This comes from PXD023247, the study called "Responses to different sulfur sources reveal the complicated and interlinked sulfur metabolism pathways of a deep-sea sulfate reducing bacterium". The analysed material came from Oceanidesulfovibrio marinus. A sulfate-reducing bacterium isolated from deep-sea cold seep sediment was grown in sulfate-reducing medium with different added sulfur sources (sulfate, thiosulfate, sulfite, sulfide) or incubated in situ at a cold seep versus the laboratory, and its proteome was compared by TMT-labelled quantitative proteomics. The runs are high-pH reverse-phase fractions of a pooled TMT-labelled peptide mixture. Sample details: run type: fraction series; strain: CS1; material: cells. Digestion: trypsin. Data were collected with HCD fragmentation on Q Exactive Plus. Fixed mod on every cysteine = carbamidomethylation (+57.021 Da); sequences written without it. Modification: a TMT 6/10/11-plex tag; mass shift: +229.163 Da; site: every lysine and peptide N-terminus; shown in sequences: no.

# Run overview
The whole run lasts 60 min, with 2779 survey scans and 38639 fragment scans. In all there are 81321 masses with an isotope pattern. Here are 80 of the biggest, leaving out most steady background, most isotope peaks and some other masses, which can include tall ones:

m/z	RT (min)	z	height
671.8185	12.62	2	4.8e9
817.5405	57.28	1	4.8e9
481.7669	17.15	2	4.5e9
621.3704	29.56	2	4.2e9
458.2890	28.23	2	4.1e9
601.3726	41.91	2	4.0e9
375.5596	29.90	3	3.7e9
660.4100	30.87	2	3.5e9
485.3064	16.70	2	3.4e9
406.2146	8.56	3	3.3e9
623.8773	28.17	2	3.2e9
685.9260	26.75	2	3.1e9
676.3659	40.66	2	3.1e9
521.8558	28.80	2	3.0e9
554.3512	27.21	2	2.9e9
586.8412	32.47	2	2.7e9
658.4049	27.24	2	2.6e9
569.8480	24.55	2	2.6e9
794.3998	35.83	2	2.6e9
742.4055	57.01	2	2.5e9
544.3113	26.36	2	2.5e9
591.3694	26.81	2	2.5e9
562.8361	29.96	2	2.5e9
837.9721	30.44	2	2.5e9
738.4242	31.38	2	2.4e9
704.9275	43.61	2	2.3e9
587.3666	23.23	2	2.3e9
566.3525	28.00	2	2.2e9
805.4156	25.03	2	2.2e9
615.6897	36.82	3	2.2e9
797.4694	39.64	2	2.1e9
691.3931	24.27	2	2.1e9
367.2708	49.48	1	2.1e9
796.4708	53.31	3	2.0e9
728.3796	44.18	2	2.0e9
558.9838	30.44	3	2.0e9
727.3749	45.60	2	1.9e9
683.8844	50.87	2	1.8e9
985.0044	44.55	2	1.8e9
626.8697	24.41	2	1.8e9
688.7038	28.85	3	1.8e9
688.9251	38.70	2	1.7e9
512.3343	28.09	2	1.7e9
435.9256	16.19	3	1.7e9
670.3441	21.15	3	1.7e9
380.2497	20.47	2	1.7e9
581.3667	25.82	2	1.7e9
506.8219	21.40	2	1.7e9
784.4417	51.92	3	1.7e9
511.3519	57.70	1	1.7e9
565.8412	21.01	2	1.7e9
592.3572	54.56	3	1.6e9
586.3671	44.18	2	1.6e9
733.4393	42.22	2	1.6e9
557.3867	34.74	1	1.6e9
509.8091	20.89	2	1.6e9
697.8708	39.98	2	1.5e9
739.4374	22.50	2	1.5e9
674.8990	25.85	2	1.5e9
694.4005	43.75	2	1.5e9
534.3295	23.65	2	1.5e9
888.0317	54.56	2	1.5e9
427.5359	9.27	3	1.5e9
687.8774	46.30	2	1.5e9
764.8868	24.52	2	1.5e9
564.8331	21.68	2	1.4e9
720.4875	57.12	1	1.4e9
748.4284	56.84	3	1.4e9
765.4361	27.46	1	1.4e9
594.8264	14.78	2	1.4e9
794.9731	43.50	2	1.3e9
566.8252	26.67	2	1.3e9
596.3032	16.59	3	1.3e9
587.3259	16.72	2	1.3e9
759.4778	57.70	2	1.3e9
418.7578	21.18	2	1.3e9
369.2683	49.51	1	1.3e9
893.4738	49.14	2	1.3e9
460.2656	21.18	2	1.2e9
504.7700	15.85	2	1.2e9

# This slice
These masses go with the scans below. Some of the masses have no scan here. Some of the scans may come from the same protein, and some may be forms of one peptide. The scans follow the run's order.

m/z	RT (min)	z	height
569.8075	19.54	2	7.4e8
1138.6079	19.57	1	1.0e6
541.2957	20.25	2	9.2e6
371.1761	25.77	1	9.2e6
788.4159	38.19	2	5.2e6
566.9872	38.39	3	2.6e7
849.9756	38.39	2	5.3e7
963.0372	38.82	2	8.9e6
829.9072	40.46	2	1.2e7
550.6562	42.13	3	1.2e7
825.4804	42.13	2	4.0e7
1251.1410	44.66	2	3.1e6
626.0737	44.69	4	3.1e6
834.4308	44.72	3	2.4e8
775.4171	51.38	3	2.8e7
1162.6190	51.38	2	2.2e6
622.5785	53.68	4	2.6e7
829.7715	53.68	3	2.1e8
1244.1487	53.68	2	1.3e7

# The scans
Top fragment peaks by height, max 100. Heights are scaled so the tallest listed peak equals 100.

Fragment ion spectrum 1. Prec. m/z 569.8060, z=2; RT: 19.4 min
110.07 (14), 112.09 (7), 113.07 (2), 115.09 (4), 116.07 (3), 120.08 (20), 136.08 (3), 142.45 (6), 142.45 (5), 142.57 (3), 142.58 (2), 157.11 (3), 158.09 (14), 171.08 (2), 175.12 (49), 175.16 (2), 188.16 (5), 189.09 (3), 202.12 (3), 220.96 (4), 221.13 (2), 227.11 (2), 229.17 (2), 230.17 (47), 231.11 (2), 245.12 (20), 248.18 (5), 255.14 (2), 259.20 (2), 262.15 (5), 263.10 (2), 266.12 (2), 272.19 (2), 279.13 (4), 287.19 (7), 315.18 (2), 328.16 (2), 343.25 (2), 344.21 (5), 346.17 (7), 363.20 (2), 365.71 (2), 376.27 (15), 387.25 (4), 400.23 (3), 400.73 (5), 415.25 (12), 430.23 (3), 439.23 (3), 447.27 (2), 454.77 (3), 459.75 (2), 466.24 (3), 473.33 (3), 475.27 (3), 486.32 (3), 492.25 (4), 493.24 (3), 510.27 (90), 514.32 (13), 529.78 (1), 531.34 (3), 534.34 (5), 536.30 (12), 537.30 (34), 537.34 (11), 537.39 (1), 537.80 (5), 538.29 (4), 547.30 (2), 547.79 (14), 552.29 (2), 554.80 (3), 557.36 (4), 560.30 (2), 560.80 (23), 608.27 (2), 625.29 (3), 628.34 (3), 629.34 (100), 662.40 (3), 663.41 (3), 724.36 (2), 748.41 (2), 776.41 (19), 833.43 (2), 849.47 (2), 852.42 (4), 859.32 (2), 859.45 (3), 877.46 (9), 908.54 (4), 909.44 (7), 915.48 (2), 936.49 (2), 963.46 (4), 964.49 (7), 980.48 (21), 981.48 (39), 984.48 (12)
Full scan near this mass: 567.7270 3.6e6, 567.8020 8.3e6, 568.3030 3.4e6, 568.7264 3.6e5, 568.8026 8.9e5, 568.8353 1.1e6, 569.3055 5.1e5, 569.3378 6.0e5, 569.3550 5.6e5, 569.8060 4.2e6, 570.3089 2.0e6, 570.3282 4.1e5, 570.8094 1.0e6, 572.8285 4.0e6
Marked peaks:
y1 +R: 175.12
y2 +S: 262.15
y3 +T: 363.20
y4 +F: 510.27
y5 +D: 625.29
y6 +V: 724.36
y8 +GA: 852.42
b1 +G: 287.19
b2 +G: 344.21
b3 +A: 415.25
b4 +V: 514.32
b5 +D: 629.34
b6 +F: 776.41
b7 +T: 877.46
b8 +S: 964.49
y1-H2O: 157.11
y1-NH3: 158.09
y2-NH3: 245.12
y3-NH3: 346.17
y4-H2O: 492.25
y4-NH3: 493.24
y5-NH3: 608.27
b7-H2O: 859.45
a1: 259.20
a3: 387.25
a4: 486.32
a6: 748.41
a7: 849.47
precursor-H2O++: 560.80
int(TS-H2O): 171.08
int(TS): 189.09
int(DF): 263.10
Imm-R-NH3: 112.09
Imm-F: 120.08
whole tag: 230.17
Candidate: GGAVDFTSR (prob. 0.99)
Source protein: Tripartite tricarboxylate transporter substrate binding protein (DQK91_02585, A0A6P1ZQS4)

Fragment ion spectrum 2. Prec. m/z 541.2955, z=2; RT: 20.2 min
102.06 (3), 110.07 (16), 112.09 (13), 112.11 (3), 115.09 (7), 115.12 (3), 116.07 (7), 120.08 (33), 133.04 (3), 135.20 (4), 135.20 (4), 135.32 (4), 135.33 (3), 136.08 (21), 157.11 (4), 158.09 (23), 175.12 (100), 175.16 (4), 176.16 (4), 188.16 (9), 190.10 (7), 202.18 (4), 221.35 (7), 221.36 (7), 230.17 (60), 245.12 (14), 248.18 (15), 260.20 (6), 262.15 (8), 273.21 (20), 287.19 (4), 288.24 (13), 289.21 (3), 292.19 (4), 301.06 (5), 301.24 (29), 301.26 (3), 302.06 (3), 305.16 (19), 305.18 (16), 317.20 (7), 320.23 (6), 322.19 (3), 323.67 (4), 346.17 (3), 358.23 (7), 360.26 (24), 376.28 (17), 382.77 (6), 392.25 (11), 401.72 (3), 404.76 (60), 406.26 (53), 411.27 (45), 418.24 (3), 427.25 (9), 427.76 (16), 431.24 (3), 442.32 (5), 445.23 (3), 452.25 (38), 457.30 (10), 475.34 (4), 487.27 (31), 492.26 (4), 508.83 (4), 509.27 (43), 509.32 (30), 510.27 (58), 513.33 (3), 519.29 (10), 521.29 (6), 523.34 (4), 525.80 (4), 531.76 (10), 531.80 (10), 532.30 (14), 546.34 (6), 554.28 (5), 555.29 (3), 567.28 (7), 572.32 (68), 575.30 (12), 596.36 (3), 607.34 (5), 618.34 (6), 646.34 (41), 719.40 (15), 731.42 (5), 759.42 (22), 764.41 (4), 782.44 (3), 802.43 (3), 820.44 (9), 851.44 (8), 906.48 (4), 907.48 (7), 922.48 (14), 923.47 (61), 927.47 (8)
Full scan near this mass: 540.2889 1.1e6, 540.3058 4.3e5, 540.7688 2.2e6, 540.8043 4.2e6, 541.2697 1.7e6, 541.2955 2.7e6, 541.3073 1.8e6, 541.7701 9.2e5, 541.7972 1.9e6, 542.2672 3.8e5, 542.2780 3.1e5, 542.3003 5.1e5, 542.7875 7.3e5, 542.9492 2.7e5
Compared with scan 1, the neutral mass is about 57.02 Da lighter. Recurring here: scan 1's b1, y1, y2 and y4. Moved by the same mass: that scan's b3 to 358.23 (b2 here), b4 to 457.30 (b3 here), b5 to 572.32 (b4 here), b6 to 719.40 (b5 here), b7 to 820.44 (b6 here).
Marked peaks:
y1 +R: 175.12
y2 +S: 262.15
y4 +FT: 510.27
b1 +G: 287.19
b2 +A: 358.23
b3 +V: 457.30
b4 +D: 572.32
b5 +F: 719.40
b6 +T: 820.44
y1-H2O: 157.11
y1-NH3: 158.09
y2-NH3: 245.12
y3-NH3: 346.17
y4-H2O: 492.26
b6-H2O: 802.43
precursor-H2O++: 532.30
Imm-R-NH3: 112.09
Imm-F: 120.08
whole tag: 230.17
Candidate: GAVDFTSR (prob. 0.99)
Source protein: Tripartite tricarboxylate transporter substrate binding protein (DQK91_02585, A0A6P1ZQS4)

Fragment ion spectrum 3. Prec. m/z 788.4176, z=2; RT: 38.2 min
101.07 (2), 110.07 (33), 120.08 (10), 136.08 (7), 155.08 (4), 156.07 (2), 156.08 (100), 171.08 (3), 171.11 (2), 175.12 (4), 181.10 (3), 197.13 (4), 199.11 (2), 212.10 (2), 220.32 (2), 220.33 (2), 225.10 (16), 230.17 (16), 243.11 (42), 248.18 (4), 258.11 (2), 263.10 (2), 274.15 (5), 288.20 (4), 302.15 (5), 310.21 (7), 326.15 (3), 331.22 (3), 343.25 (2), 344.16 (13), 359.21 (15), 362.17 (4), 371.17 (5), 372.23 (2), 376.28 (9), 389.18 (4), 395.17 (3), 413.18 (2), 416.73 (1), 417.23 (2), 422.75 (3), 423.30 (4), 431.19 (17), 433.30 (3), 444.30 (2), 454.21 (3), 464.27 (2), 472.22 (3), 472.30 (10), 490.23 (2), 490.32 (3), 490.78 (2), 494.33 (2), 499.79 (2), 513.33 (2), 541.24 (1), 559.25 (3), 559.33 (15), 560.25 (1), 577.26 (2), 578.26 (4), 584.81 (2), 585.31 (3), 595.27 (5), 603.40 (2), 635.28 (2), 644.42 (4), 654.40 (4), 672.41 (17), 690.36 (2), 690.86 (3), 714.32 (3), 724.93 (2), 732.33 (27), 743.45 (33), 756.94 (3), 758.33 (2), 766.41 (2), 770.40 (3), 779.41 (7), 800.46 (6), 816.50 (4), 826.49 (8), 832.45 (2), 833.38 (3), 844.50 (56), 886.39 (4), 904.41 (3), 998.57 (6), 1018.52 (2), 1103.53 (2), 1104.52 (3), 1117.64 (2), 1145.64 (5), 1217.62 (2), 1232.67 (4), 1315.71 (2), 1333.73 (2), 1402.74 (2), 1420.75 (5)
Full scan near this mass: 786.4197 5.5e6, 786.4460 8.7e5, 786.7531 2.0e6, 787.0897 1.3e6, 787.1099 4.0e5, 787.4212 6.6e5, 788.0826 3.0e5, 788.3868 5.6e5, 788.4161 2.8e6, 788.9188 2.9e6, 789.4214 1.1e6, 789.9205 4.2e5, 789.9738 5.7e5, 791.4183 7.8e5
Marked peaks:
y1 +H: 156.08
y2 +S: 243.11
y3 +T: 344.16
y4 +S: 431.19
y5 +F: 578.26
y6 +G: 635.28
y7 +P: 732.33
y8 +T: 833.38
y9 +A: 904.41
y11 +SI: 1104.52
y12 +I: 1217.62
b1 +E: 359.21
b2 +I: 472.30
b3 +S: 559.33
b4 +I: 672.41
b5 +A: 743.45
b6 +T: 844.50
b8 +PG: 998.57
b9 +F: 1145.64
b10 +S: 1232.67
b11 +T: 1333.73
b12 +S: 1420.75
y2-H2O: 225.10
y3-H2O: 326.15
y4-H2O: 413.18
y5-H2O: 560.25
y7-H2O: 714.32
b4-H2O: 654.40
b6-H2O: 826.49
b11-H2O: 1315.71
b12-H2O: 1402.74
a1: 331.22
a2: 444.30
a4: 644.42
a6: 816.50
a9: 1117.64
precursor-H2O++: 779.41
int(PG): 155.08
int(TP-CO): 171.11
int(TP-H2O): 181.10
int(TP): 199.11
int(PGF): 302.15
int(PGFS): 389.18
int(PGFST): 490.23
int(PGFSTS): 577.26
Imm-H: 110.07
Imm-F: 120.08
whole tag: 230.17
Candidate: EISIATPGFSTSH (prob. 0.99)
Source protein: Tripartite tricarboxylate transporter substrate binding protein (DQK91_02585, A0A6P1ZQS4)

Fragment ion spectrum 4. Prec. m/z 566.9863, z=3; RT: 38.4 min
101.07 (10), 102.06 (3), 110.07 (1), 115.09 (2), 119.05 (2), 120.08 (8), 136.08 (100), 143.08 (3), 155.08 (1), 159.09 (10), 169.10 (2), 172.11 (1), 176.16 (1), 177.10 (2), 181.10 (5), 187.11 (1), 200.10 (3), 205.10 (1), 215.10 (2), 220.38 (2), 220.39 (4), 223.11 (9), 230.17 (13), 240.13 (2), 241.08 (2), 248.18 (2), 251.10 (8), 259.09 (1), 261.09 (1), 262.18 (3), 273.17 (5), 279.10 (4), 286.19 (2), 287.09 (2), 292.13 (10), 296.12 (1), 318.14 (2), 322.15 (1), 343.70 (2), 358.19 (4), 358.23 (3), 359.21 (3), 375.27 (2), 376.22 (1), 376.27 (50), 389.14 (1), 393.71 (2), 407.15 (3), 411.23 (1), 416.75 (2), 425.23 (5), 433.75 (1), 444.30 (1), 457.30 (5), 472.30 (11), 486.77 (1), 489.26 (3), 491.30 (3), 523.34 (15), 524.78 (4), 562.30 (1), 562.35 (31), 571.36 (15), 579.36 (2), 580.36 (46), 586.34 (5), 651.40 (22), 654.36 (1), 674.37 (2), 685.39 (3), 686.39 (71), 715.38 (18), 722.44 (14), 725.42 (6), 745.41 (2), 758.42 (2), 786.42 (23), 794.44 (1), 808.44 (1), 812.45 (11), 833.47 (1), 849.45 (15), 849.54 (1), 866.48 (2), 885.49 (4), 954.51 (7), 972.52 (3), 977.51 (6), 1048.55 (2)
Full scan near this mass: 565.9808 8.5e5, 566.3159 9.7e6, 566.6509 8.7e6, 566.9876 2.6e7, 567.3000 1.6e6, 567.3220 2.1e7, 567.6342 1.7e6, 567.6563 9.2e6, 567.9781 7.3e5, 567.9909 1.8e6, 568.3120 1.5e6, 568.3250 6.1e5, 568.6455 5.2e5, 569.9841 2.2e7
Marked peaks:
y1 +K: 376.27
y2 +F: 523.34
y2++: 262.18
y3 +G: 580.36
y4 +A: 651.40
y5 +A: 722.44
b1 +E: 359.21
b2 +I: 472.30
b3 +V: 571.36
b4 +D: 686.39
b5 +Y: 849.45
b6 +Q: 977.51
b7 +A: 1048.55
y3-H2O: 562.35
y6-NH3: 833.47
a2: 444.30
int(AA-CO): 115.09
int(AA): 143.08
int(QA-CO): 172.11
int(GF-CO): 177.10
int(VD-CO): 187.11
int(QA): 200.10
int(GF): 205.10
int(VD): 215.10
int(DY-CO): 251.10
int(DY): 279.10
int(YQ): 292.13
int(DYQ): 407.15
Imm-Q: 101.07
Imm-E: 102.06
Imm-F: 120.08
Imm-Y: 136.08
whole tag: 230.17
Candidate: EIVDYQAAGFK (prob. 0.99)
Source protein: Tripartite tricarboxylate transporter substrate binding protein (DQK91_02585, A0A6P1ZQS4)

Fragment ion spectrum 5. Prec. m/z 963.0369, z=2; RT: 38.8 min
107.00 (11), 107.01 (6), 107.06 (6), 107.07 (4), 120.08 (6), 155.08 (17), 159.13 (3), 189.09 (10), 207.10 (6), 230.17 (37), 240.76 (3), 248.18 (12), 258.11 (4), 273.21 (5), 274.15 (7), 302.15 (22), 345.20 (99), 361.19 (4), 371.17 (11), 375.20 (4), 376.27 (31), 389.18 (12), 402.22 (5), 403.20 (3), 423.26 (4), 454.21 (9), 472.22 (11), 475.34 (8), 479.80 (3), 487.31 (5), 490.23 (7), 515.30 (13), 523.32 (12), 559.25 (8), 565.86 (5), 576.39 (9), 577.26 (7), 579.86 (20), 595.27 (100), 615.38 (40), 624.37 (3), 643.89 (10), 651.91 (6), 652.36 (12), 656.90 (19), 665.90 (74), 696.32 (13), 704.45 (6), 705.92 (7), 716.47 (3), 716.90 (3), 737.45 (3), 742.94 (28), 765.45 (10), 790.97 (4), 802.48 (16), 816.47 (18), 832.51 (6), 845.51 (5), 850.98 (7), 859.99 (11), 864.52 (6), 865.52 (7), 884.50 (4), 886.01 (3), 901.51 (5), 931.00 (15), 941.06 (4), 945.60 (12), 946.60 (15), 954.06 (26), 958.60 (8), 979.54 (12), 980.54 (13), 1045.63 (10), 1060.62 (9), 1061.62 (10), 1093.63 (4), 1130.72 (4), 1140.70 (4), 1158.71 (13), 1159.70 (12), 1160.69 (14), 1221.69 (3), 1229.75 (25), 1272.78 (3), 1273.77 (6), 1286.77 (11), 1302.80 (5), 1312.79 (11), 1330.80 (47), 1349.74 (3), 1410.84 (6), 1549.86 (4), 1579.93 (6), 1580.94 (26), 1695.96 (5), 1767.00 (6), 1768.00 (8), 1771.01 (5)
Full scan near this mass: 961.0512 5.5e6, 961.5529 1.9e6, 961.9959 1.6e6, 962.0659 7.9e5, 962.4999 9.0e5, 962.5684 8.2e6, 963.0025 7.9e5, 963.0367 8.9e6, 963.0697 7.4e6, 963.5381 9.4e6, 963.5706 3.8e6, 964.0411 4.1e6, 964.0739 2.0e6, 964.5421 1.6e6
Marked peaks:
y2 +TS: 207.10
y6: 595.27
y7 +T: 696.32
b2 +EK: 716.47
b3 +E: 845.51
b4 +I: 958.60
b5 +S: 1045.63
b6 +I: 1158.71
b7 +A: 1229.75
b7++: 615.38
b8 +T: 1330.80
b8++: 665.90
b10++ +PG: 742.94
b11++ +F: 816.47
b12++ +S: 859.99
y2-H2O: 189.09
y6-H2O: 577.26
b6-H2O: 1140.70
b8-H2O: 1312.79
b8-H2O++: 656.90
b9-NH3++: 705.92
b12-H2O++: 850.98
b13-H2O++: 901.51
a6: 1130.72
a8: 1302.80
int(PGF): 302.15
int(PGFS): 389.18
int(TPGF): 403.20
int(PGFST): 490.23
Imm-F: 120.08
whole tag: 230.17
Candidate: EKEISIATPGFSTS (prob. 0.99)
Source protein: Tripartite tricarboxylate transporter substrate binding protein (DQK91_02585, A0A6P1ZQS4)

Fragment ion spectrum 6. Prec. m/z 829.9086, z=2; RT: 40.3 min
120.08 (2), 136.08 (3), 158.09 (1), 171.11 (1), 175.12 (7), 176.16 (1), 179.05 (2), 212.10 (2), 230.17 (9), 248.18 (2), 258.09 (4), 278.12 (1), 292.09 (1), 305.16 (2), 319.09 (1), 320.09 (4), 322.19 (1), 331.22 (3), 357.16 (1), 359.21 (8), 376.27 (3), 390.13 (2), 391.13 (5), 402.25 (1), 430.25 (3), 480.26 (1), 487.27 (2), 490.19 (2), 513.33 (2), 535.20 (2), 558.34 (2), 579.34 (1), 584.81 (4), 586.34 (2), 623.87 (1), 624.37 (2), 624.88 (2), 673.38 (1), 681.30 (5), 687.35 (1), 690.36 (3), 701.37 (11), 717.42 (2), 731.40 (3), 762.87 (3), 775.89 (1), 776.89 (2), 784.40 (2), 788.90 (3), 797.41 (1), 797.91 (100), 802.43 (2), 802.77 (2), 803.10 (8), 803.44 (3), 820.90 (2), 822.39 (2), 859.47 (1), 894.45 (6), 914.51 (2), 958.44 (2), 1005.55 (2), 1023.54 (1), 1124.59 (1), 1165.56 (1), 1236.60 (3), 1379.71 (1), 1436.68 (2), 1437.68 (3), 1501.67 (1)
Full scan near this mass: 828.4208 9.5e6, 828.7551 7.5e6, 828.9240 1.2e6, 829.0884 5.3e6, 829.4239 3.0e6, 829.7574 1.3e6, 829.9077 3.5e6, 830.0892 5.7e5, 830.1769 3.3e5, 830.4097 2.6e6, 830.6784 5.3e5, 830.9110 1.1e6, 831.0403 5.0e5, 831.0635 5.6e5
Marked peaks:
y1 +R: 175.12
y2 +F: 322.19
y4 +GT: 480.26
y7 +M[Oxidation]LW[Dioxidation]: 958.44
b1 +E: 359.21
b2 +A: 430.25
b3 +G: 487.27
b4 +V: 586.34
b5 +D: 701.37
y1-NH3: 158.09
y2-NH3: 305.16
y5-NH3: 681.30
y7-CH4SO: 894.45
y10-CH4SO: 1165.56
y11-CH4SO: 1236.60
b6-CH4SO: 784.40
a1: 331.22
a2: 402.25
a4: 558.34
a5: 673.38
precursor-CH4SO++: 797.91
precursor-H2O++: 820.90
Imm-F: 120.08
whole tag: 230.17
Candidate: EAGVDM[Oxidation]LW[Dioxidation]GTFR (prob. 0.90)
Source protein: Tripartite tricarboxylate transporter substrate binding protein (DQK91_02585, A0A6P1ZQS4)

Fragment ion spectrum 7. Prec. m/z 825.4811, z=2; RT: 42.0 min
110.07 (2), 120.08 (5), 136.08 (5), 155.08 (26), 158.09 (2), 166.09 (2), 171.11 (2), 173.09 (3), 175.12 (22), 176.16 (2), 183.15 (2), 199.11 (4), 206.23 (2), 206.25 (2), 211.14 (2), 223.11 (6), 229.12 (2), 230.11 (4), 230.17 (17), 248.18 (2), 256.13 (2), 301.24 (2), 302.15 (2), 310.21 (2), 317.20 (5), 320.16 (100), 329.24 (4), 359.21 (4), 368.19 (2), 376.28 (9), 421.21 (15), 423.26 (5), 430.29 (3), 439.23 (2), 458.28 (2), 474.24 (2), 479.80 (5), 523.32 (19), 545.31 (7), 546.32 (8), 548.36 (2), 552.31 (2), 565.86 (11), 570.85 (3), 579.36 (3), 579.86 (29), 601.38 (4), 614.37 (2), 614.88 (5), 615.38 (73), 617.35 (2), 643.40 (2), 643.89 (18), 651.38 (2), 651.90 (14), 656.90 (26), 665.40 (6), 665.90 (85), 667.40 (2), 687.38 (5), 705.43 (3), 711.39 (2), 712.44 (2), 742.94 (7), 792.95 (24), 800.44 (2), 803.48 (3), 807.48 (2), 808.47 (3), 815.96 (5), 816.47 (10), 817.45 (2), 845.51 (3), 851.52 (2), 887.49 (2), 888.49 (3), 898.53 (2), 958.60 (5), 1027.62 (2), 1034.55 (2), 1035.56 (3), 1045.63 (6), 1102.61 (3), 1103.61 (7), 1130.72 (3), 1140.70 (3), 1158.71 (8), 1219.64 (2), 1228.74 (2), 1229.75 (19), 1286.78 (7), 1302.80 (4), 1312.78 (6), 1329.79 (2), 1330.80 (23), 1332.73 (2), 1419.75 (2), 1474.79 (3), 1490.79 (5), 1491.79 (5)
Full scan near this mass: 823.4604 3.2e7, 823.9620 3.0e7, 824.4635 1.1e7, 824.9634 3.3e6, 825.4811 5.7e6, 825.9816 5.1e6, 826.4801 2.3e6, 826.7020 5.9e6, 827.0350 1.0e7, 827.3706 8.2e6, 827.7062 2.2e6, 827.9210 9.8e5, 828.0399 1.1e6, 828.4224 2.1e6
Compared with scan 5, this peptide measures about 275.11 Da lighter. Shared peaks include scan 5's b4, b5, b6, b7, b7++, b8, b8++ and b10++. Shifted by that mass: scan 5's y6 to 320.16 (y3 here), y7 to 421.21 (y4 here).
Marked peaks:
y1 +F: 166.09
y2 +G: 223.11
y3 +P: 320.16
y4 +T: 421.21
b1 +E: 359.21
b3 +KE: 845.51
b4 +I: 958.60
b5 +S: 1045.63
b5++: 523.32
b6 +I: 1158.71
b6++: 579.86
b7 +A: 1229.75
b7++: 615.38
b8 +T: 1330.80
b8++: 665.90
b10++ +PG: 742.94
y3-H2O: 302.15
y5-H2O: 474.24
b5-H2O: 1027.62
b6-H2O: 1140.70
b6-H2O++: 570.85
b8-H2O: 1312.78
b8-H2O++: 656.90
b9-H2O++: 705.43
a6: 1130.72
a8: 1302.80
precursor-H2O++: 816.47
int(PG): 155.08
int(TP-CO): 171.11
int(AT): 173.09
int(TP): 199.11
int(TPG): 256.13
Imm-F: 120.08
whole tag: 230.17
Candidate: EKEISIATPGF (prob. 0.99)
Source protein: Tripartite tricarboxylate transporter substrate binding protein (DQK91_02585, A0A6P1ZQS4)

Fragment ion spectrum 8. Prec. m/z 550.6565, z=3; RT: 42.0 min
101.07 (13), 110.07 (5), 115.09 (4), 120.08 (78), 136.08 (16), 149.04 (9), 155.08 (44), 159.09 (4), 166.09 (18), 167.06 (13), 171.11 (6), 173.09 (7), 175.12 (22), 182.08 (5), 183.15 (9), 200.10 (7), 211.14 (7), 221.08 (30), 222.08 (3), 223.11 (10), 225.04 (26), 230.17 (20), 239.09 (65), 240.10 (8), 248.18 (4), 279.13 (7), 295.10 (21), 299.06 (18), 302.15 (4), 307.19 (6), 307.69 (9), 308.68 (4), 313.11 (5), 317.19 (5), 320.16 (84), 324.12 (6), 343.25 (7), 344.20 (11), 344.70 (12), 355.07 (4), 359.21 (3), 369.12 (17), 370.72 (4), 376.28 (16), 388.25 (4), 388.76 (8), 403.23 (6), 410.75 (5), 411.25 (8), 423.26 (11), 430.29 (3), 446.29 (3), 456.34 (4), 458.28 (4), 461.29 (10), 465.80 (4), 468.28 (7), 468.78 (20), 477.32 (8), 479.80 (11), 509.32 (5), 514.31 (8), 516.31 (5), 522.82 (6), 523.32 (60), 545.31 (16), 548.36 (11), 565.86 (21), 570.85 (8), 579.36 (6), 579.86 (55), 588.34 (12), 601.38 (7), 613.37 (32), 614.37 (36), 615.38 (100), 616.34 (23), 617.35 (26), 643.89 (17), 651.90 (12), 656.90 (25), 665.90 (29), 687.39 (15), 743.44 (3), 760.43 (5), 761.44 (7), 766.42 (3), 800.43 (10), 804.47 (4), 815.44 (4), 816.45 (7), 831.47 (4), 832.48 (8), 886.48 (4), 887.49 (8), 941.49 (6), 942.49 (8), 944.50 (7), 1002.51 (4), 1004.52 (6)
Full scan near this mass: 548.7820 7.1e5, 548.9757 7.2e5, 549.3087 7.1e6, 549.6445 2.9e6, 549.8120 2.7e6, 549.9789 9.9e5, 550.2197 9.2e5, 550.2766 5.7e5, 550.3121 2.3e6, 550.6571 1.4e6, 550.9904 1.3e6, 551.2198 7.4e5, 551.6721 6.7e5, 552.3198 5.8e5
The same neutral mass as scan 7, in a different charge state and at about the same time. Recurring here: that scan's b1, b5++, b6++, b7++, b8++, y1, y2 and y3.
Marked peaks:
y1 +F: 166.09
y2 +G: 223.11
y3 +P: 320.16
b1 +E: 359.21
b3++ +KE: 423.26
b4++ +I: 479.80
b5++ +S: 523.32
b6++ +I: 579.86
b7++ +A: 615.38
b8++ +T: 665.90
y3-H2O: 302.15
b5-H2O++: 514.31
b6-H2O++: 570.85
b8-H2O++: 656.90
Imm-F: 120.08
whole tag: 230.17
Candidate: EKEISIATPGF (prob. 0.99)
Source protein: Tripartite tricarboxylate transporter substrate binding protein (DQK91_02585, A0A6P1ZQS4)

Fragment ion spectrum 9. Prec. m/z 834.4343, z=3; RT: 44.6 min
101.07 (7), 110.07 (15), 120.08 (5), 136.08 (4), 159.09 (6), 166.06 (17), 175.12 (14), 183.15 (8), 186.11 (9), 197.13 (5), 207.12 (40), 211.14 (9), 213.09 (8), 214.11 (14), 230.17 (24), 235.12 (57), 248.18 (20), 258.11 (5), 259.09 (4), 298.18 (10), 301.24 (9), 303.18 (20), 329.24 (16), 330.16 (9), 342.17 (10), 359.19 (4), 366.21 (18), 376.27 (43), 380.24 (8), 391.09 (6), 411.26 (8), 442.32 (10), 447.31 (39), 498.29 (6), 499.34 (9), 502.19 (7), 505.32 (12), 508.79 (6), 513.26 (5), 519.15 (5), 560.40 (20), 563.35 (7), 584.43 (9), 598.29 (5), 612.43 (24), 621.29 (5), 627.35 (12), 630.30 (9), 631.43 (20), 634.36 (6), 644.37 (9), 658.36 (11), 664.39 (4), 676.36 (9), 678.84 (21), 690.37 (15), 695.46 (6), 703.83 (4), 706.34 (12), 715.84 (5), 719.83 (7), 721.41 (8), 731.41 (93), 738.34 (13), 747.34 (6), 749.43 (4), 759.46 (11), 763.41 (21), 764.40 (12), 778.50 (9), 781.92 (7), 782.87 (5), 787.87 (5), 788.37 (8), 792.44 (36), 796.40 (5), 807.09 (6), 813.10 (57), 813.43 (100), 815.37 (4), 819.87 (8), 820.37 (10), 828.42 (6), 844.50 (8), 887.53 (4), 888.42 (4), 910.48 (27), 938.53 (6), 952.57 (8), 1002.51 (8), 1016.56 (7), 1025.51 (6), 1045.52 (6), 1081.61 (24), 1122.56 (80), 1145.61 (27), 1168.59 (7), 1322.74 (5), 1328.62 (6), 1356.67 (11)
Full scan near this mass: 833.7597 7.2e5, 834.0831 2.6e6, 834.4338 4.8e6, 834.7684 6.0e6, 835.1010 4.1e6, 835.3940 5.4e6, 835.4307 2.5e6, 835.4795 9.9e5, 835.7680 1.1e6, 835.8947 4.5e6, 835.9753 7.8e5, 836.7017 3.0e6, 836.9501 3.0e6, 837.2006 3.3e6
Marked peaks:
y1 +R: 175.12
y7: 763.41
y8 +F: 910.48
y9 +D: 1025.51
y9++: 513.26
y10 +P: 1122.56
y12 +PH: 1356.67
y12++: 678.84
b1 +V: 329.24
b2 +L: 442.32
b3 +G: 499.34
b4 +I: 612.43
b5 +M[Oxidation]: 759.46
b6 +Q: 887.53
b7 +E: 1016.56
b8 +E: 1145.61
b10++ +PH: 690.37
b12++ +PD: 796.40
b5-CH4SO: 695.46
b7-CH4SO: 952.57
b8-CH4SO: 1081.61
a1: 301.24
a4: 584.43
precursor-CH4SO+++: 813.10
precursor-H2O+++: 828.42
Imm-Q: 101.07
Imm-H: 110.07
Imm-F: 120.08
whole tag: 230.17
precursor-CH4SO+++ isotope: 813.43
Candidate: VLGIM[Oxidation]QEEPHPDFPGVSTFR (prob. 0.90)
Source protein: Tripartite tricarboxylate transporter substrate binding protein (DQK91_02585, A0A6P1ZQS4)

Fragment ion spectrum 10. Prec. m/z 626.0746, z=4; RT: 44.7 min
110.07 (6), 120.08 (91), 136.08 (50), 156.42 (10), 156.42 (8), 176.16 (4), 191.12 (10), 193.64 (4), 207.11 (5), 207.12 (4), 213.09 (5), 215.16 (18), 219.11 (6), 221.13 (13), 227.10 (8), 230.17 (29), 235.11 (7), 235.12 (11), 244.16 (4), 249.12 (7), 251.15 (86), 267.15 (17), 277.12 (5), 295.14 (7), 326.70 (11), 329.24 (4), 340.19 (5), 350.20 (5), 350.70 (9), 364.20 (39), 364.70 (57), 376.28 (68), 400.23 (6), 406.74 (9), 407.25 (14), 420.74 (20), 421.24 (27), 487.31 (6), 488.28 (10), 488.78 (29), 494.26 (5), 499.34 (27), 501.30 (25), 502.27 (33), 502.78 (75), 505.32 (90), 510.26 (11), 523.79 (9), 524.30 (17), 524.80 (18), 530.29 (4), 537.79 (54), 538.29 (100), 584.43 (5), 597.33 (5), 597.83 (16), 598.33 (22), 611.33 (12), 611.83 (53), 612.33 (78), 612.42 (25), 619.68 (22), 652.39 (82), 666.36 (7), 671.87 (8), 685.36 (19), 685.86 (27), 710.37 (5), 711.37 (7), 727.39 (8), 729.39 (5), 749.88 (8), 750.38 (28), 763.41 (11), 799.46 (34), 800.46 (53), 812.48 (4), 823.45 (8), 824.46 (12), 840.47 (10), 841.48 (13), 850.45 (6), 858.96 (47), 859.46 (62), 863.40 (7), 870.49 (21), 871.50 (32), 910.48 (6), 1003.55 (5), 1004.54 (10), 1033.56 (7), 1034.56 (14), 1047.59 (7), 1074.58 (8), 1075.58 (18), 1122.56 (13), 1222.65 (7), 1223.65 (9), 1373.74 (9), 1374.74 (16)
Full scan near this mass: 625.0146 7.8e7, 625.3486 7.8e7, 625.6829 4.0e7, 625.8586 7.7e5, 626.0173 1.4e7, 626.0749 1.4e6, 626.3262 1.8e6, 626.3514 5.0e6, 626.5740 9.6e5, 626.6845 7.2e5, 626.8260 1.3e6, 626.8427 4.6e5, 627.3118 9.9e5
The same neutral mass as scan 9, at another charge and at about the same time. Recurring here: scan 9's b1, b3, b4, y7, y8 and y10.
Marked peaks:
y4: 510.26
y6 +GV: 666.36
y7 +P: 763.41
y8 +F: 910.48
y10 +PD: 1122.56
b1 +V: 329.24
b3 +LG: 499.34
b4 +I: 612.42
y15-NH3++: 863.40
b6-NH3: 870.49
a4: 584.43
Imm-H: 110.07
Imm-F: 120.08
whole tag: 230.17
Candidate: VLGIM[Oxidation]QEEPHPDFPGVSTFR (prob. 0.90)
Source protein: Tripartite tricarboxylate transporter substrate binding protein (DQK91_02585, A0A6P1ZQS4)
Looks chimeric with: RDPEIYAFFEK/3 at m/z 625.01, with y1 376.28, b2 501.30, y2 505.32, y3 652.39, b4 727.39, y4 799.46, b6 1003.55, y6 1033.56, b7 1074.58

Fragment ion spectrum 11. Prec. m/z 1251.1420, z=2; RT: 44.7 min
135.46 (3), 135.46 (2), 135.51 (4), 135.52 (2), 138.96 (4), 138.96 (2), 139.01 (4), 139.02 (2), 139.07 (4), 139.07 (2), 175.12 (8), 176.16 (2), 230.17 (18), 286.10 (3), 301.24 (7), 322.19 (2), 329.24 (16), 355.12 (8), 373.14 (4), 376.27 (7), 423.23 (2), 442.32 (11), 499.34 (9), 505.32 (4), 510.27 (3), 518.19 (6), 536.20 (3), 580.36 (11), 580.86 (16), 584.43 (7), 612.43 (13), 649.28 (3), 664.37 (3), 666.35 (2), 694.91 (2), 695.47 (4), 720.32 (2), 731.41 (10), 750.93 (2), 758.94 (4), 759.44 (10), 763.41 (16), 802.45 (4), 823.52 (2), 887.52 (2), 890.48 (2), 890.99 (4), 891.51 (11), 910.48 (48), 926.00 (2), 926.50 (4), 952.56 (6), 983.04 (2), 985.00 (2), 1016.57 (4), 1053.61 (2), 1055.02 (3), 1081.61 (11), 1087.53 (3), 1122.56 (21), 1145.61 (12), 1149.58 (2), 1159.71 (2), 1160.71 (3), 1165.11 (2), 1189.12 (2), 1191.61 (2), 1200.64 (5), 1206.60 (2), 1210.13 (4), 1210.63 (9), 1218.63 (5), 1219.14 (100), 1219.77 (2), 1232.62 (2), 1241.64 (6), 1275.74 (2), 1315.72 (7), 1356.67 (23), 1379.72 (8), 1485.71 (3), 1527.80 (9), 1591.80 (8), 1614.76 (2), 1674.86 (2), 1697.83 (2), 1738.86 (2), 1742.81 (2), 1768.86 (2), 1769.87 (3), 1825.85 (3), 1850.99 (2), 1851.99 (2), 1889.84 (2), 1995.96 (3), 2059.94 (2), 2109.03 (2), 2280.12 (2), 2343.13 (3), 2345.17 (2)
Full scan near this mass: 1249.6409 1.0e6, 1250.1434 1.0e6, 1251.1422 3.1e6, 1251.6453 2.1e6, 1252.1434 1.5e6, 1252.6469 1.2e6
Same neutral mass as scan 10, in a different charge state and at about the same time. Shared peaks include scan 10's b1, b3, b4, y4, y6, y7, y8 and y10.
Marked peaks:
y1 +R: 175.12
y2 +F: 322.19
y3 +T: 423.23
y4 +S: 510.27
y6 +GV: 666.35
y7 +P: 763.41
y8 +F: 910.48
y10 +PD: 1122.56
y12 +PH: 1356.67
y13 +E: 1485.71
y14 +E: 1614.76
y15 +Q: 1742.81
y16 +M[Oxidation]: 1889.84
y18 +GI: 2059.94
b1 +V: 329.24
b2 +L: 442.32
b3 +G: 499.34
b4 +I: 612.43
b6 +M[Oxidation]Q: 887.52
b7 +E: 1016.57
b8 +E: 1145.61
b10 +PH: 1379.72
b12 +PD: 1591.80
b13 +F: 1738.86
y16-CH4SO: 1825.85
y18-CH4SO: 1995.96
y19-CH4SO: 2109.03
b5-CH4SO: 695.47
b6-CH4SO: 823.52
b7-CH4SO: 952.56
b8-CH4SO: 1081.61
b10-CH4SO: 1315.72
b12-CH4SO: 1527.80
b13-CH4SO: 1674.86
a1: 301.24
a4: 584.43
precursor-CH4SO++: 1219.14
whole tag: 230.17
Candidate: VLGIM[Oxidation]QEEPHPDFPGVSTFR (prob. 0.99)
Source protein: Tripartite tricarboxylate transporter substrate binding protein (DQK91_02585, A0A6P1ZQS4)

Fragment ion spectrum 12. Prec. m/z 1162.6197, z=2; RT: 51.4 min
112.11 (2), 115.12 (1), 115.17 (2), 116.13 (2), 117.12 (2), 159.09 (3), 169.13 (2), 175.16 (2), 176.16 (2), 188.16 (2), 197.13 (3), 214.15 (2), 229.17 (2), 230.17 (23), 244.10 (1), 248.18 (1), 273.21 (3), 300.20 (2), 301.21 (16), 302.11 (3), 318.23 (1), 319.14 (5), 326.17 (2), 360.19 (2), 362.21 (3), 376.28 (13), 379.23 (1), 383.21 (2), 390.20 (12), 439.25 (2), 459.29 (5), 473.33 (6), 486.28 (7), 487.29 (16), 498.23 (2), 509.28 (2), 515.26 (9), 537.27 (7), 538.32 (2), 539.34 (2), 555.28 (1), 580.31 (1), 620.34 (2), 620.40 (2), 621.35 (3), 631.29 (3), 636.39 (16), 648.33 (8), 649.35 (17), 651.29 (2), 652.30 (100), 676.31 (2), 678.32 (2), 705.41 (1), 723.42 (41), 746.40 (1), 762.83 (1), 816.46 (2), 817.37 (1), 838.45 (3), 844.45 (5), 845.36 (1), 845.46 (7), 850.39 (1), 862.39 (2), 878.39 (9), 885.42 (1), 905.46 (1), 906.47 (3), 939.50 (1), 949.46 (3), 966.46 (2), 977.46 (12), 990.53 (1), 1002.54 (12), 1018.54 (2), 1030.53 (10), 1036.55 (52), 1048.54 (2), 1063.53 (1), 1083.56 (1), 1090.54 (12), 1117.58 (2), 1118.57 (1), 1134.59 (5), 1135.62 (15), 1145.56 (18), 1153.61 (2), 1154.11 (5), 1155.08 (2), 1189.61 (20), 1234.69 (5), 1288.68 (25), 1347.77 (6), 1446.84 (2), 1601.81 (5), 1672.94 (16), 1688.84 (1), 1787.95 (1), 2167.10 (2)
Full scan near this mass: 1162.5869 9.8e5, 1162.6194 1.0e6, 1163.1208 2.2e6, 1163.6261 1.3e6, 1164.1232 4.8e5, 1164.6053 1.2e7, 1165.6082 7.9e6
Marked peaks:
y1 +K: 376.28
y2 +Y: 539.34
y3 +P: 636.39
y4 +S: 723.42
y5 +D: 838.45
y6 +T: 939.50
y7 +P: 1036.55
y8 +V: 1135.62
y9 +V: 1234.69
y10 +L: 1347.77
y11 +V: 1446.84
y13 +PE: 1672.94
y14 +D: 1787.95
b1 +C: 390.20
b2 +F: 537.27
b3 +D: 652.30
b5 +PE: 878.39
b6 +V: 977.46
b7 +L: 1090.54
b8 +V: 1189.61
b9 +V: 1288.68
b12 +PTD: 1601.81
b13 +S: 1688.84
y4-H2O: 705.41
y7-H2O: 1018.54
a1: 362.21
a2: 509.28
a5: 850.39
a6: 949.46
precursor-H2O++: 1153.61
precursor-NH3++: 1154.11
int(VP-CO): 169.13
int(VP): 197.13
int(PEV): 326.17
int(PEVL): 439.25
int(PEVLV): 538.32
whole tag: 230.17
Candidate: CFDPEVLVVPTDSPYK (prob. 0.99)
Source protein: Tripartite tricarboxylate transporter substrate binding protein (DQK91_02585, A0A6P1ZQS4)

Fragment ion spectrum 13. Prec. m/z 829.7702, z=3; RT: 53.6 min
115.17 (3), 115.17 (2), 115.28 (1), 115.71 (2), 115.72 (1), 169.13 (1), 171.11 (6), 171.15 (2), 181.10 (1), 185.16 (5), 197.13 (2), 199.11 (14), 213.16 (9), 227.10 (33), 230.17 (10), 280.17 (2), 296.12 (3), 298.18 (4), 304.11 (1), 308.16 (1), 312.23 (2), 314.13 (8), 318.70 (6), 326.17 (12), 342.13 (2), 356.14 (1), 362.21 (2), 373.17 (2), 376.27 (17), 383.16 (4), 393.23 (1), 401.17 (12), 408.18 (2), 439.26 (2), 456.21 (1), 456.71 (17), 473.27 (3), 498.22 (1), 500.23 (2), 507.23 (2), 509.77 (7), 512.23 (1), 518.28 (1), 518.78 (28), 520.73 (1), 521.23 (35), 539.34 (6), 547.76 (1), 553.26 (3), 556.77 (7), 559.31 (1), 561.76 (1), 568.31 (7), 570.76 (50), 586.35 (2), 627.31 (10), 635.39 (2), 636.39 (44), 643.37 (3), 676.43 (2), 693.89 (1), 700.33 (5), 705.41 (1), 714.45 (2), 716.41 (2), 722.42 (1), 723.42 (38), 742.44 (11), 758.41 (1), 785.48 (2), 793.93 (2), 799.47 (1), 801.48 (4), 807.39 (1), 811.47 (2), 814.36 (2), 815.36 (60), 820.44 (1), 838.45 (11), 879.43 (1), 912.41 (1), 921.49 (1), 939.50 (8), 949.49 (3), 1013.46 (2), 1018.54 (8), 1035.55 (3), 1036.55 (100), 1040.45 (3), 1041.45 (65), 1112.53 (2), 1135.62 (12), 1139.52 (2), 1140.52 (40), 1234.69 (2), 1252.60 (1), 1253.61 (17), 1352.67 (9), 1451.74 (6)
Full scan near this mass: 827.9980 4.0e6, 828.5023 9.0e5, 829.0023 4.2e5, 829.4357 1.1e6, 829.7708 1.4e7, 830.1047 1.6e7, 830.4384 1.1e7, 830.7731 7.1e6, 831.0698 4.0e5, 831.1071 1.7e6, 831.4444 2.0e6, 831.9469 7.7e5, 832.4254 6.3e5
Compared with scan 12, this peptide measures about 163.06 Da heavier. Recurring here: that scan's y2, y3, y4, y5, y6, y7, y8 and y9. Moved by the same mass: that scan's b1 to 553.26 (b2 here), b2 to 700.33 (b3 here), b3 to 815.36 (b4 here), b5 to 1041.45 (b6 here), b6 to 1140.52 (b7 here).
Marked peaks:
y1 +K: 376.27
y2 +Y: 539.34
y3 +P: 636.39
y3++: 318.70
y4 +S: 723.42
y4++: 362.21
y5 +D: 838.45
y6 +T: 939.50
y7 +P: 1036.55
y7++: 518.78
y8 +V: 1135.62
y8++: 568.31
y9 +V: 1234.69
b1 +Y: 393.23
b2 +C: 553.26
b3 +F: 700.33
b4 +D: 815.36
b5 +P: 912.41
b6 +E: 1041.45
b7 +V: 1140.52
b8 +L: 1253.61
b9 +V: 1352.67
b10 +V: 1451.74
y4-H2O: 705.41
y5-H2O: 820.44
y6-H2O: 921.49
y7-H2O: 1018.54
y7-H2O++: 509.77
y8-H2O++: 559.31
a6: 1013.46
a7: 1112.53
int(VP-CO): 169.13
int(PT-CO): 171.11
int(PT-H2O): 181.10
int(VL-CO): 185.16
int(VP): 197.13
int(PT): 199.11
int(VL): 213.16
int(PE): 227.10
int(VPT-H2O): 280.17
int(PTD-H2O): 296.12
int(VPT): 298.18
int(TDS): 304.11
int(PEV-H2O): 308.16
int(VLV): 312.23
int(PTD): 314.13
int(PEV): 326.17
int(DPE): 342.13
int(PTDS): 401.17
int(PEVL): 439.26
int(PTDSP): 498.22
whole tag: 230.17
Candidate: YCFDPEVLVVPTDSPYK (prob. 0.99)
Source protein: Tripartite tricarboxylate transporter substrate binding protein (DQK91_02585, A0A6P1ZQS4)

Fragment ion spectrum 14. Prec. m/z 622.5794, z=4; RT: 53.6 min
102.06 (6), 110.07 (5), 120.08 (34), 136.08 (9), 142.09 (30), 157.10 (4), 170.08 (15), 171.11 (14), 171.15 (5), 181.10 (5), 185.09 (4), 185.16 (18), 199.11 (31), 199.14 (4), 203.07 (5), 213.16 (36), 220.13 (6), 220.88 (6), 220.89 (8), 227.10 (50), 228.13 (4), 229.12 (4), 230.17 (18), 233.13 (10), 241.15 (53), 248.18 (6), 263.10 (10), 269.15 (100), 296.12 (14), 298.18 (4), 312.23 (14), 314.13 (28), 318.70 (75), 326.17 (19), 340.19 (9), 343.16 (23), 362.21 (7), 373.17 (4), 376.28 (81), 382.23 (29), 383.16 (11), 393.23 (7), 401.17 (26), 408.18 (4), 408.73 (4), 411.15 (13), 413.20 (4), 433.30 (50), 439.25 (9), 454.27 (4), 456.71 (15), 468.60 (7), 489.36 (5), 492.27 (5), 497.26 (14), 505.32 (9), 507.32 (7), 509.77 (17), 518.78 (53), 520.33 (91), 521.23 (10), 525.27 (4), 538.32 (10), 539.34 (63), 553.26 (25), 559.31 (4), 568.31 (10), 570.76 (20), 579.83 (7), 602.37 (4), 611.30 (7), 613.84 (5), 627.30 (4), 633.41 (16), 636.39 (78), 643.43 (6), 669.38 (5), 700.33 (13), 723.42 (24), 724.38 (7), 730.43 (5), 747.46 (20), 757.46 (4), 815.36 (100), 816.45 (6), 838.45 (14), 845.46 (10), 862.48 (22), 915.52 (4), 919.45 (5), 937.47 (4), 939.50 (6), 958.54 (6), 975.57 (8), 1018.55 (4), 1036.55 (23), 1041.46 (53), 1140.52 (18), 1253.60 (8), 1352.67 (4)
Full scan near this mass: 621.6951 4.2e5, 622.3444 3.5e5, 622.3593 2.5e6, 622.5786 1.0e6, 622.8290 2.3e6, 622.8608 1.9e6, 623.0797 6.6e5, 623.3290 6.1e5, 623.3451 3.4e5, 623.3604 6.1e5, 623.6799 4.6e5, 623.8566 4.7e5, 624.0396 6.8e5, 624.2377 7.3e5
The same neutral mass as scan 13, at another charge and at about the same time. The peaks in common include that scan's y3++, y4, y4++, y5, y6, y7, y7++ and y8++.
Marked peaks:
y1 +K: 376.28
y2 +Y: 539.34
y3 +P: 636.39
y3++: 318.70
y4 +S: 723.42
y4++: 362.21
y5 +D: 838.45
y6 +T: 939.50
y7 +P: 1036.55
y7++: 518.78
y8++ +V: 568.31
b1 +Y: 393.23
b2 +C: 553.26
b3 +F: 700.33
b4 +D: 815.36
b6 +PE: 1041.46
b7 +V: 1140.52
b8 +L: 1253.60
b9 +V: 1352.67
y7-H2O: 1018.55
y7-H2O++: 509.77
y8-H2O++: 559.31
a2: 525.27
int(SP-CO): 157.10
int(PT-CO): 171.11
int(VV-CO): 171.15
int(PT-H2O): 181.10
int(SP): 185.09
int(VL-CO): 185.16
int(PT): 199.11
int(VV): 199.14
int(DS): 203.07
int(VL): 213.16
int(PE): 227.10
int(EV): 229.12
int(FD): 263.10
int(PTD-H2O): 296.12
int(VPT): 298.18
int(VLV): 312.23
int(PTD): 314.13
int(PEV): 326.17
int(PTDS): 401.17
int(VPTD): 413.20
int(PEVL): 439.25
int(PEVLV): 538.32
Imm-E: 102.06
Imm-F: 120.08
Imm-Y: 136.08
whole tag: 230.17
Candidate: YCFDPEVLVVPTDSPYK (prob. 0.99)
Source protein: Tripartite tricarboxylate transporter substrate binding protein (DQK91_02585, A0A6P1ZQS4)

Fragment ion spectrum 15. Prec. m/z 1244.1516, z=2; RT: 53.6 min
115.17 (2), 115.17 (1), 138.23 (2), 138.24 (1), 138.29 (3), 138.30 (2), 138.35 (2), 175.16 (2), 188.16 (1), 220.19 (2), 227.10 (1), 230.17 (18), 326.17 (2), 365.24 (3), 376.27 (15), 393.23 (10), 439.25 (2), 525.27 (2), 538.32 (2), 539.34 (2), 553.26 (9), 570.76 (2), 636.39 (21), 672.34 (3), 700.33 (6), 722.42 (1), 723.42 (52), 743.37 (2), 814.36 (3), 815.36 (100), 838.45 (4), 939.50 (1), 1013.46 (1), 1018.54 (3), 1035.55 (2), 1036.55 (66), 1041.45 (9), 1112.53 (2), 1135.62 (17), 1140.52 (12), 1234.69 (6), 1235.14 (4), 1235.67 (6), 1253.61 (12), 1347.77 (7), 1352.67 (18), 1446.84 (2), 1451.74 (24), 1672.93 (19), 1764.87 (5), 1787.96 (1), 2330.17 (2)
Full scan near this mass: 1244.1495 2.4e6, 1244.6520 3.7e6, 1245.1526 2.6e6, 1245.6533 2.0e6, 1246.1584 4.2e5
Same neutral mass as scan 13, at another charge and at about the same time. The peaks in common include scan 13's y2, y3, y4, y5, y6, y7, y8 and y9.
Marked peaks:
y1 +K: 376.27
y2 +Y: 539.34
y3 +P: 636.39
y4 +S: 723.42
y5 +D: 838.45
y6 +T: 939.50
y7 +P: 1036.55
y8 +V: 1135.62
y9 +V: 1234.69
y10 +L: 1347.77
y11 +V: 1446.84
y13 +PE: 1672.93
y14 +D: 1787.96
b1 +Y: 393.23
b2 +C: 553.26
b3 +F: 700.33
b4 +D: 815.36
b6 +PE: 1041.45
b7 +V: 1140.52
b8 +L: 1253.61
b9 +V: 1352.67
b10 +V: 1451.74
b13 +PTD: 1764.87
y7-H2O: 1018.54
a1: 365.24
a2: 525.27
a3: 672.34
a6: 1013.46
a7: 1112.53
precursor-H2O++: 1235.14
int(PE): 227.10
int(PEV): 326.17
int(PEVL): 439.25
int(PEVLV): 538.32
whole tag: 230.17
Candidate: YCFDPEVLVVPTDSPYK (prob. 0.99)
Source protein: Tripartite tricarboxylate transporter substrate binding protein (DQK91_02585, A0A6P1ZQS4)

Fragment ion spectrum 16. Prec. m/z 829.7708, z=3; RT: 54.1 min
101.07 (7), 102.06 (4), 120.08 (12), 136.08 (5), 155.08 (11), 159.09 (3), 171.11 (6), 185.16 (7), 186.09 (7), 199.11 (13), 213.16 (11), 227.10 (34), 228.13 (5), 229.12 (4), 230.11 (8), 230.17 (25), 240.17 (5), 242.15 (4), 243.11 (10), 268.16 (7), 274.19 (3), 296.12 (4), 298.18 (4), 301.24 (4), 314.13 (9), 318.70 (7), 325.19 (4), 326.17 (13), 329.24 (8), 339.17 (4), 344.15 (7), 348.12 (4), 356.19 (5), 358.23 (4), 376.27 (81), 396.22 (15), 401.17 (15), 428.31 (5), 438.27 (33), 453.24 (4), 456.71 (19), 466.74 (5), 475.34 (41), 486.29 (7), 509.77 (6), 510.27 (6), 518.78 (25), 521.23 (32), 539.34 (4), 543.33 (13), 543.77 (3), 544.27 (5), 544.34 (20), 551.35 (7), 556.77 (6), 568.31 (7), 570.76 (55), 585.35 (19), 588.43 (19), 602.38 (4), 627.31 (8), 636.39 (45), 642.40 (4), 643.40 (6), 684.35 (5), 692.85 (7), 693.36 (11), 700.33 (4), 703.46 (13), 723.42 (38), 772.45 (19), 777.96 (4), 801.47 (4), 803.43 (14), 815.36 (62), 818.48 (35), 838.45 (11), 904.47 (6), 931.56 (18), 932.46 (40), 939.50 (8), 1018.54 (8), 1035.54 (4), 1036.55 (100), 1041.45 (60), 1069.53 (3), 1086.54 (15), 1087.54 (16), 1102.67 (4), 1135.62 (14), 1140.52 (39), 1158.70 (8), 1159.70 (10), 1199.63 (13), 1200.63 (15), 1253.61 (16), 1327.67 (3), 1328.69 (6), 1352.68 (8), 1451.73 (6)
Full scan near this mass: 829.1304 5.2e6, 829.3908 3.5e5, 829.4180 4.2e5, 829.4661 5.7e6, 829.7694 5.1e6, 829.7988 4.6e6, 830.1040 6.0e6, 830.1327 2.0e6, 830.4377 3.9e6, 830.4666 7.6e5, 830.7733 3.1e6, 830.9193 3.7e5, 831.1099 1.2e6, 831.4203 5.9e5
Same precursor as scan 13. Recurring here: scan 13's y3++, y4, y5, y6, y7, y7++, y8 and y8++.
Marked peaks:
y1 +K: 376.27
y2 +Y: 539.34
y3 +P: 636.39
y3++: 318.70
y4 +S: 723.42
y5 +D: 838.45
y6 +T: 939.50
y7 +P: 1036.55
y7++: 518.78
y8 +V: 1135.62
y8++: 568.31
b3 +YCF: 700.33
b4 +D: 815.36
b6 +PE: 1041.45
b7 +V: 1140.52
b8 +L: 1253.61
b9 +V: 1352.68
b10 +V: 1451.73
y7-H2O: 1018.54
y7-H2O++: 509.77
y7-NH3++: 510.27
int(PTD-H2O): 296.12
int(VPT): 298.18
int(PTD): 314.13
int(PEV): 326.17
int(PTDS): 401.17
Imm-E: 102.06
Imm-F: 120.08
Imm-Y: 136.08
whole tag: 230.17
Candidate: YCFDPEVLVVPTDSPYK (prob. 0.99)
Source protein: Tripartite tricarboxylate transporter substrate binding protein (DQK91_02585, A0A6P1ZQS4)

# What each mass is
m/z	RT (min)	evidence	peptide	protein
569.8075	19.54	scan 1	GGAVDFTSR	Tripartite tricarboxylate transporter substrate binding protein (A0A6P1ZQS4)
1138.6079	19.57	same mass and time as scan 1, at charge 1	GGAVDFTSR	Tripartite tricarboxylate transporter substrate binding protein (A0A6P1ZQS4)
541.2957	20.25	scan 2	GAVDFTSR	Tripartite tricarboxylate transporter substrate binding protein (A0A6P1ZQS4)
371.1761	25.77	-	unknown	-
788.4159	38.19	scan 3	EISIATPGFSTSH	Tripartite tricarboxylate transporter substrate binding protein (A0A6P1ZQS4)
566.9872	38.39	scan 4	EIVDYQAAGFK	Tripartite tricarboxylate transporter substrate binding protein (A0A6P1ZQS4)
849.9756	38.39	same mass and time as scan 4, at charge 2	EIVDYQAAGFK	Tripartite tricarboxylate transporter substrate binding protein (A0A6P1ZQS4)
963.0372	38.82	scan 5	EKEISIATPGFSTS	Tripartite tricarboxylate transporter substrate binding protein (A0A6P1ZQS4)
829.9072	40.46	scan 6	EAGVDM[Oxidation]LW[Dioxidation]GTFR	Tripartite tricarboxylate transporter substrate binding protein (A0A6P1ZQS4)
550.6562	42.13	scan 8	EKEISIATPGF	Tripartite tricarboxylate transporter substrate binding protein (A0A6P1ZQS4)
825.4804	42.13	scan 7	EKEISIATPGF	Tripartite tricarboxylate transporter substrate binding protein (A0A6P1ZQS4)
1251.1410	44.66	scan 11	VLGIM[Oxidation]QEEPHPDFPGVSTFR	Tripartite tricarboxylate transporter substrate binding protein (A0A6P1ZQS4)
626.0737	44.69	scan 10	VLGIM[Oxidation]QEEPHPDFPGVSTFR	Tripartite tricarboxylate transporter substrate binding protein (A0A6P1ZQS4)
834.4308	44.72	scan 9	VLGIM[Oxidation]QEEPHPDFPGVSTFR	Tripartite tricarboxylate transporter substrate binding protein (A0A6P1ZQS4)
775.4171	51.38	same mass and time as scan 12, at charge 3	CFDPEVLVVPTDSPYK	Tripartite tricarboxylate transporter substrate binding protein (A0A6P1ZQS4)
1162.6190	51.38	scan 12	CFDPEVLVVPTDSPYK	Tripartite tricarboxylate transporter substrate binding protein (A0A6P1ZQS4)
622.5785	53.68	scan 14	YCFDPEVLVVPTDSPYK	Tripartite tricarboxylate transporter substrate binding protein (A0A6P1ZQS4)
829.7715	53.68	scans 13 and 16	YCFDPEVLVVPTDSPYK	Tripartite tricarboxylate transporter substrate binding protein (A0A6P1ZQS4)
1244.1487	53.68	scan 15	YCFDPEVLVVPTDSPYK	Tripartite tricarboxylate transporter substrate binding protein (A0A6P1ZQS4)

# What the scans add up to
- Scans 1, 2, 3, 4, 5, 6, 7, 8, 9, 10, 11, 12, 13, 14, 15 and 16: 10 peptides of Tripartite tricarboxylate transporter substrate binding protein (DQK91_02585, A0A6P1ZQS4). These scans cover residues 41-49, 120-136, 147-161, 217-248 and 259-269 of its 316 residues.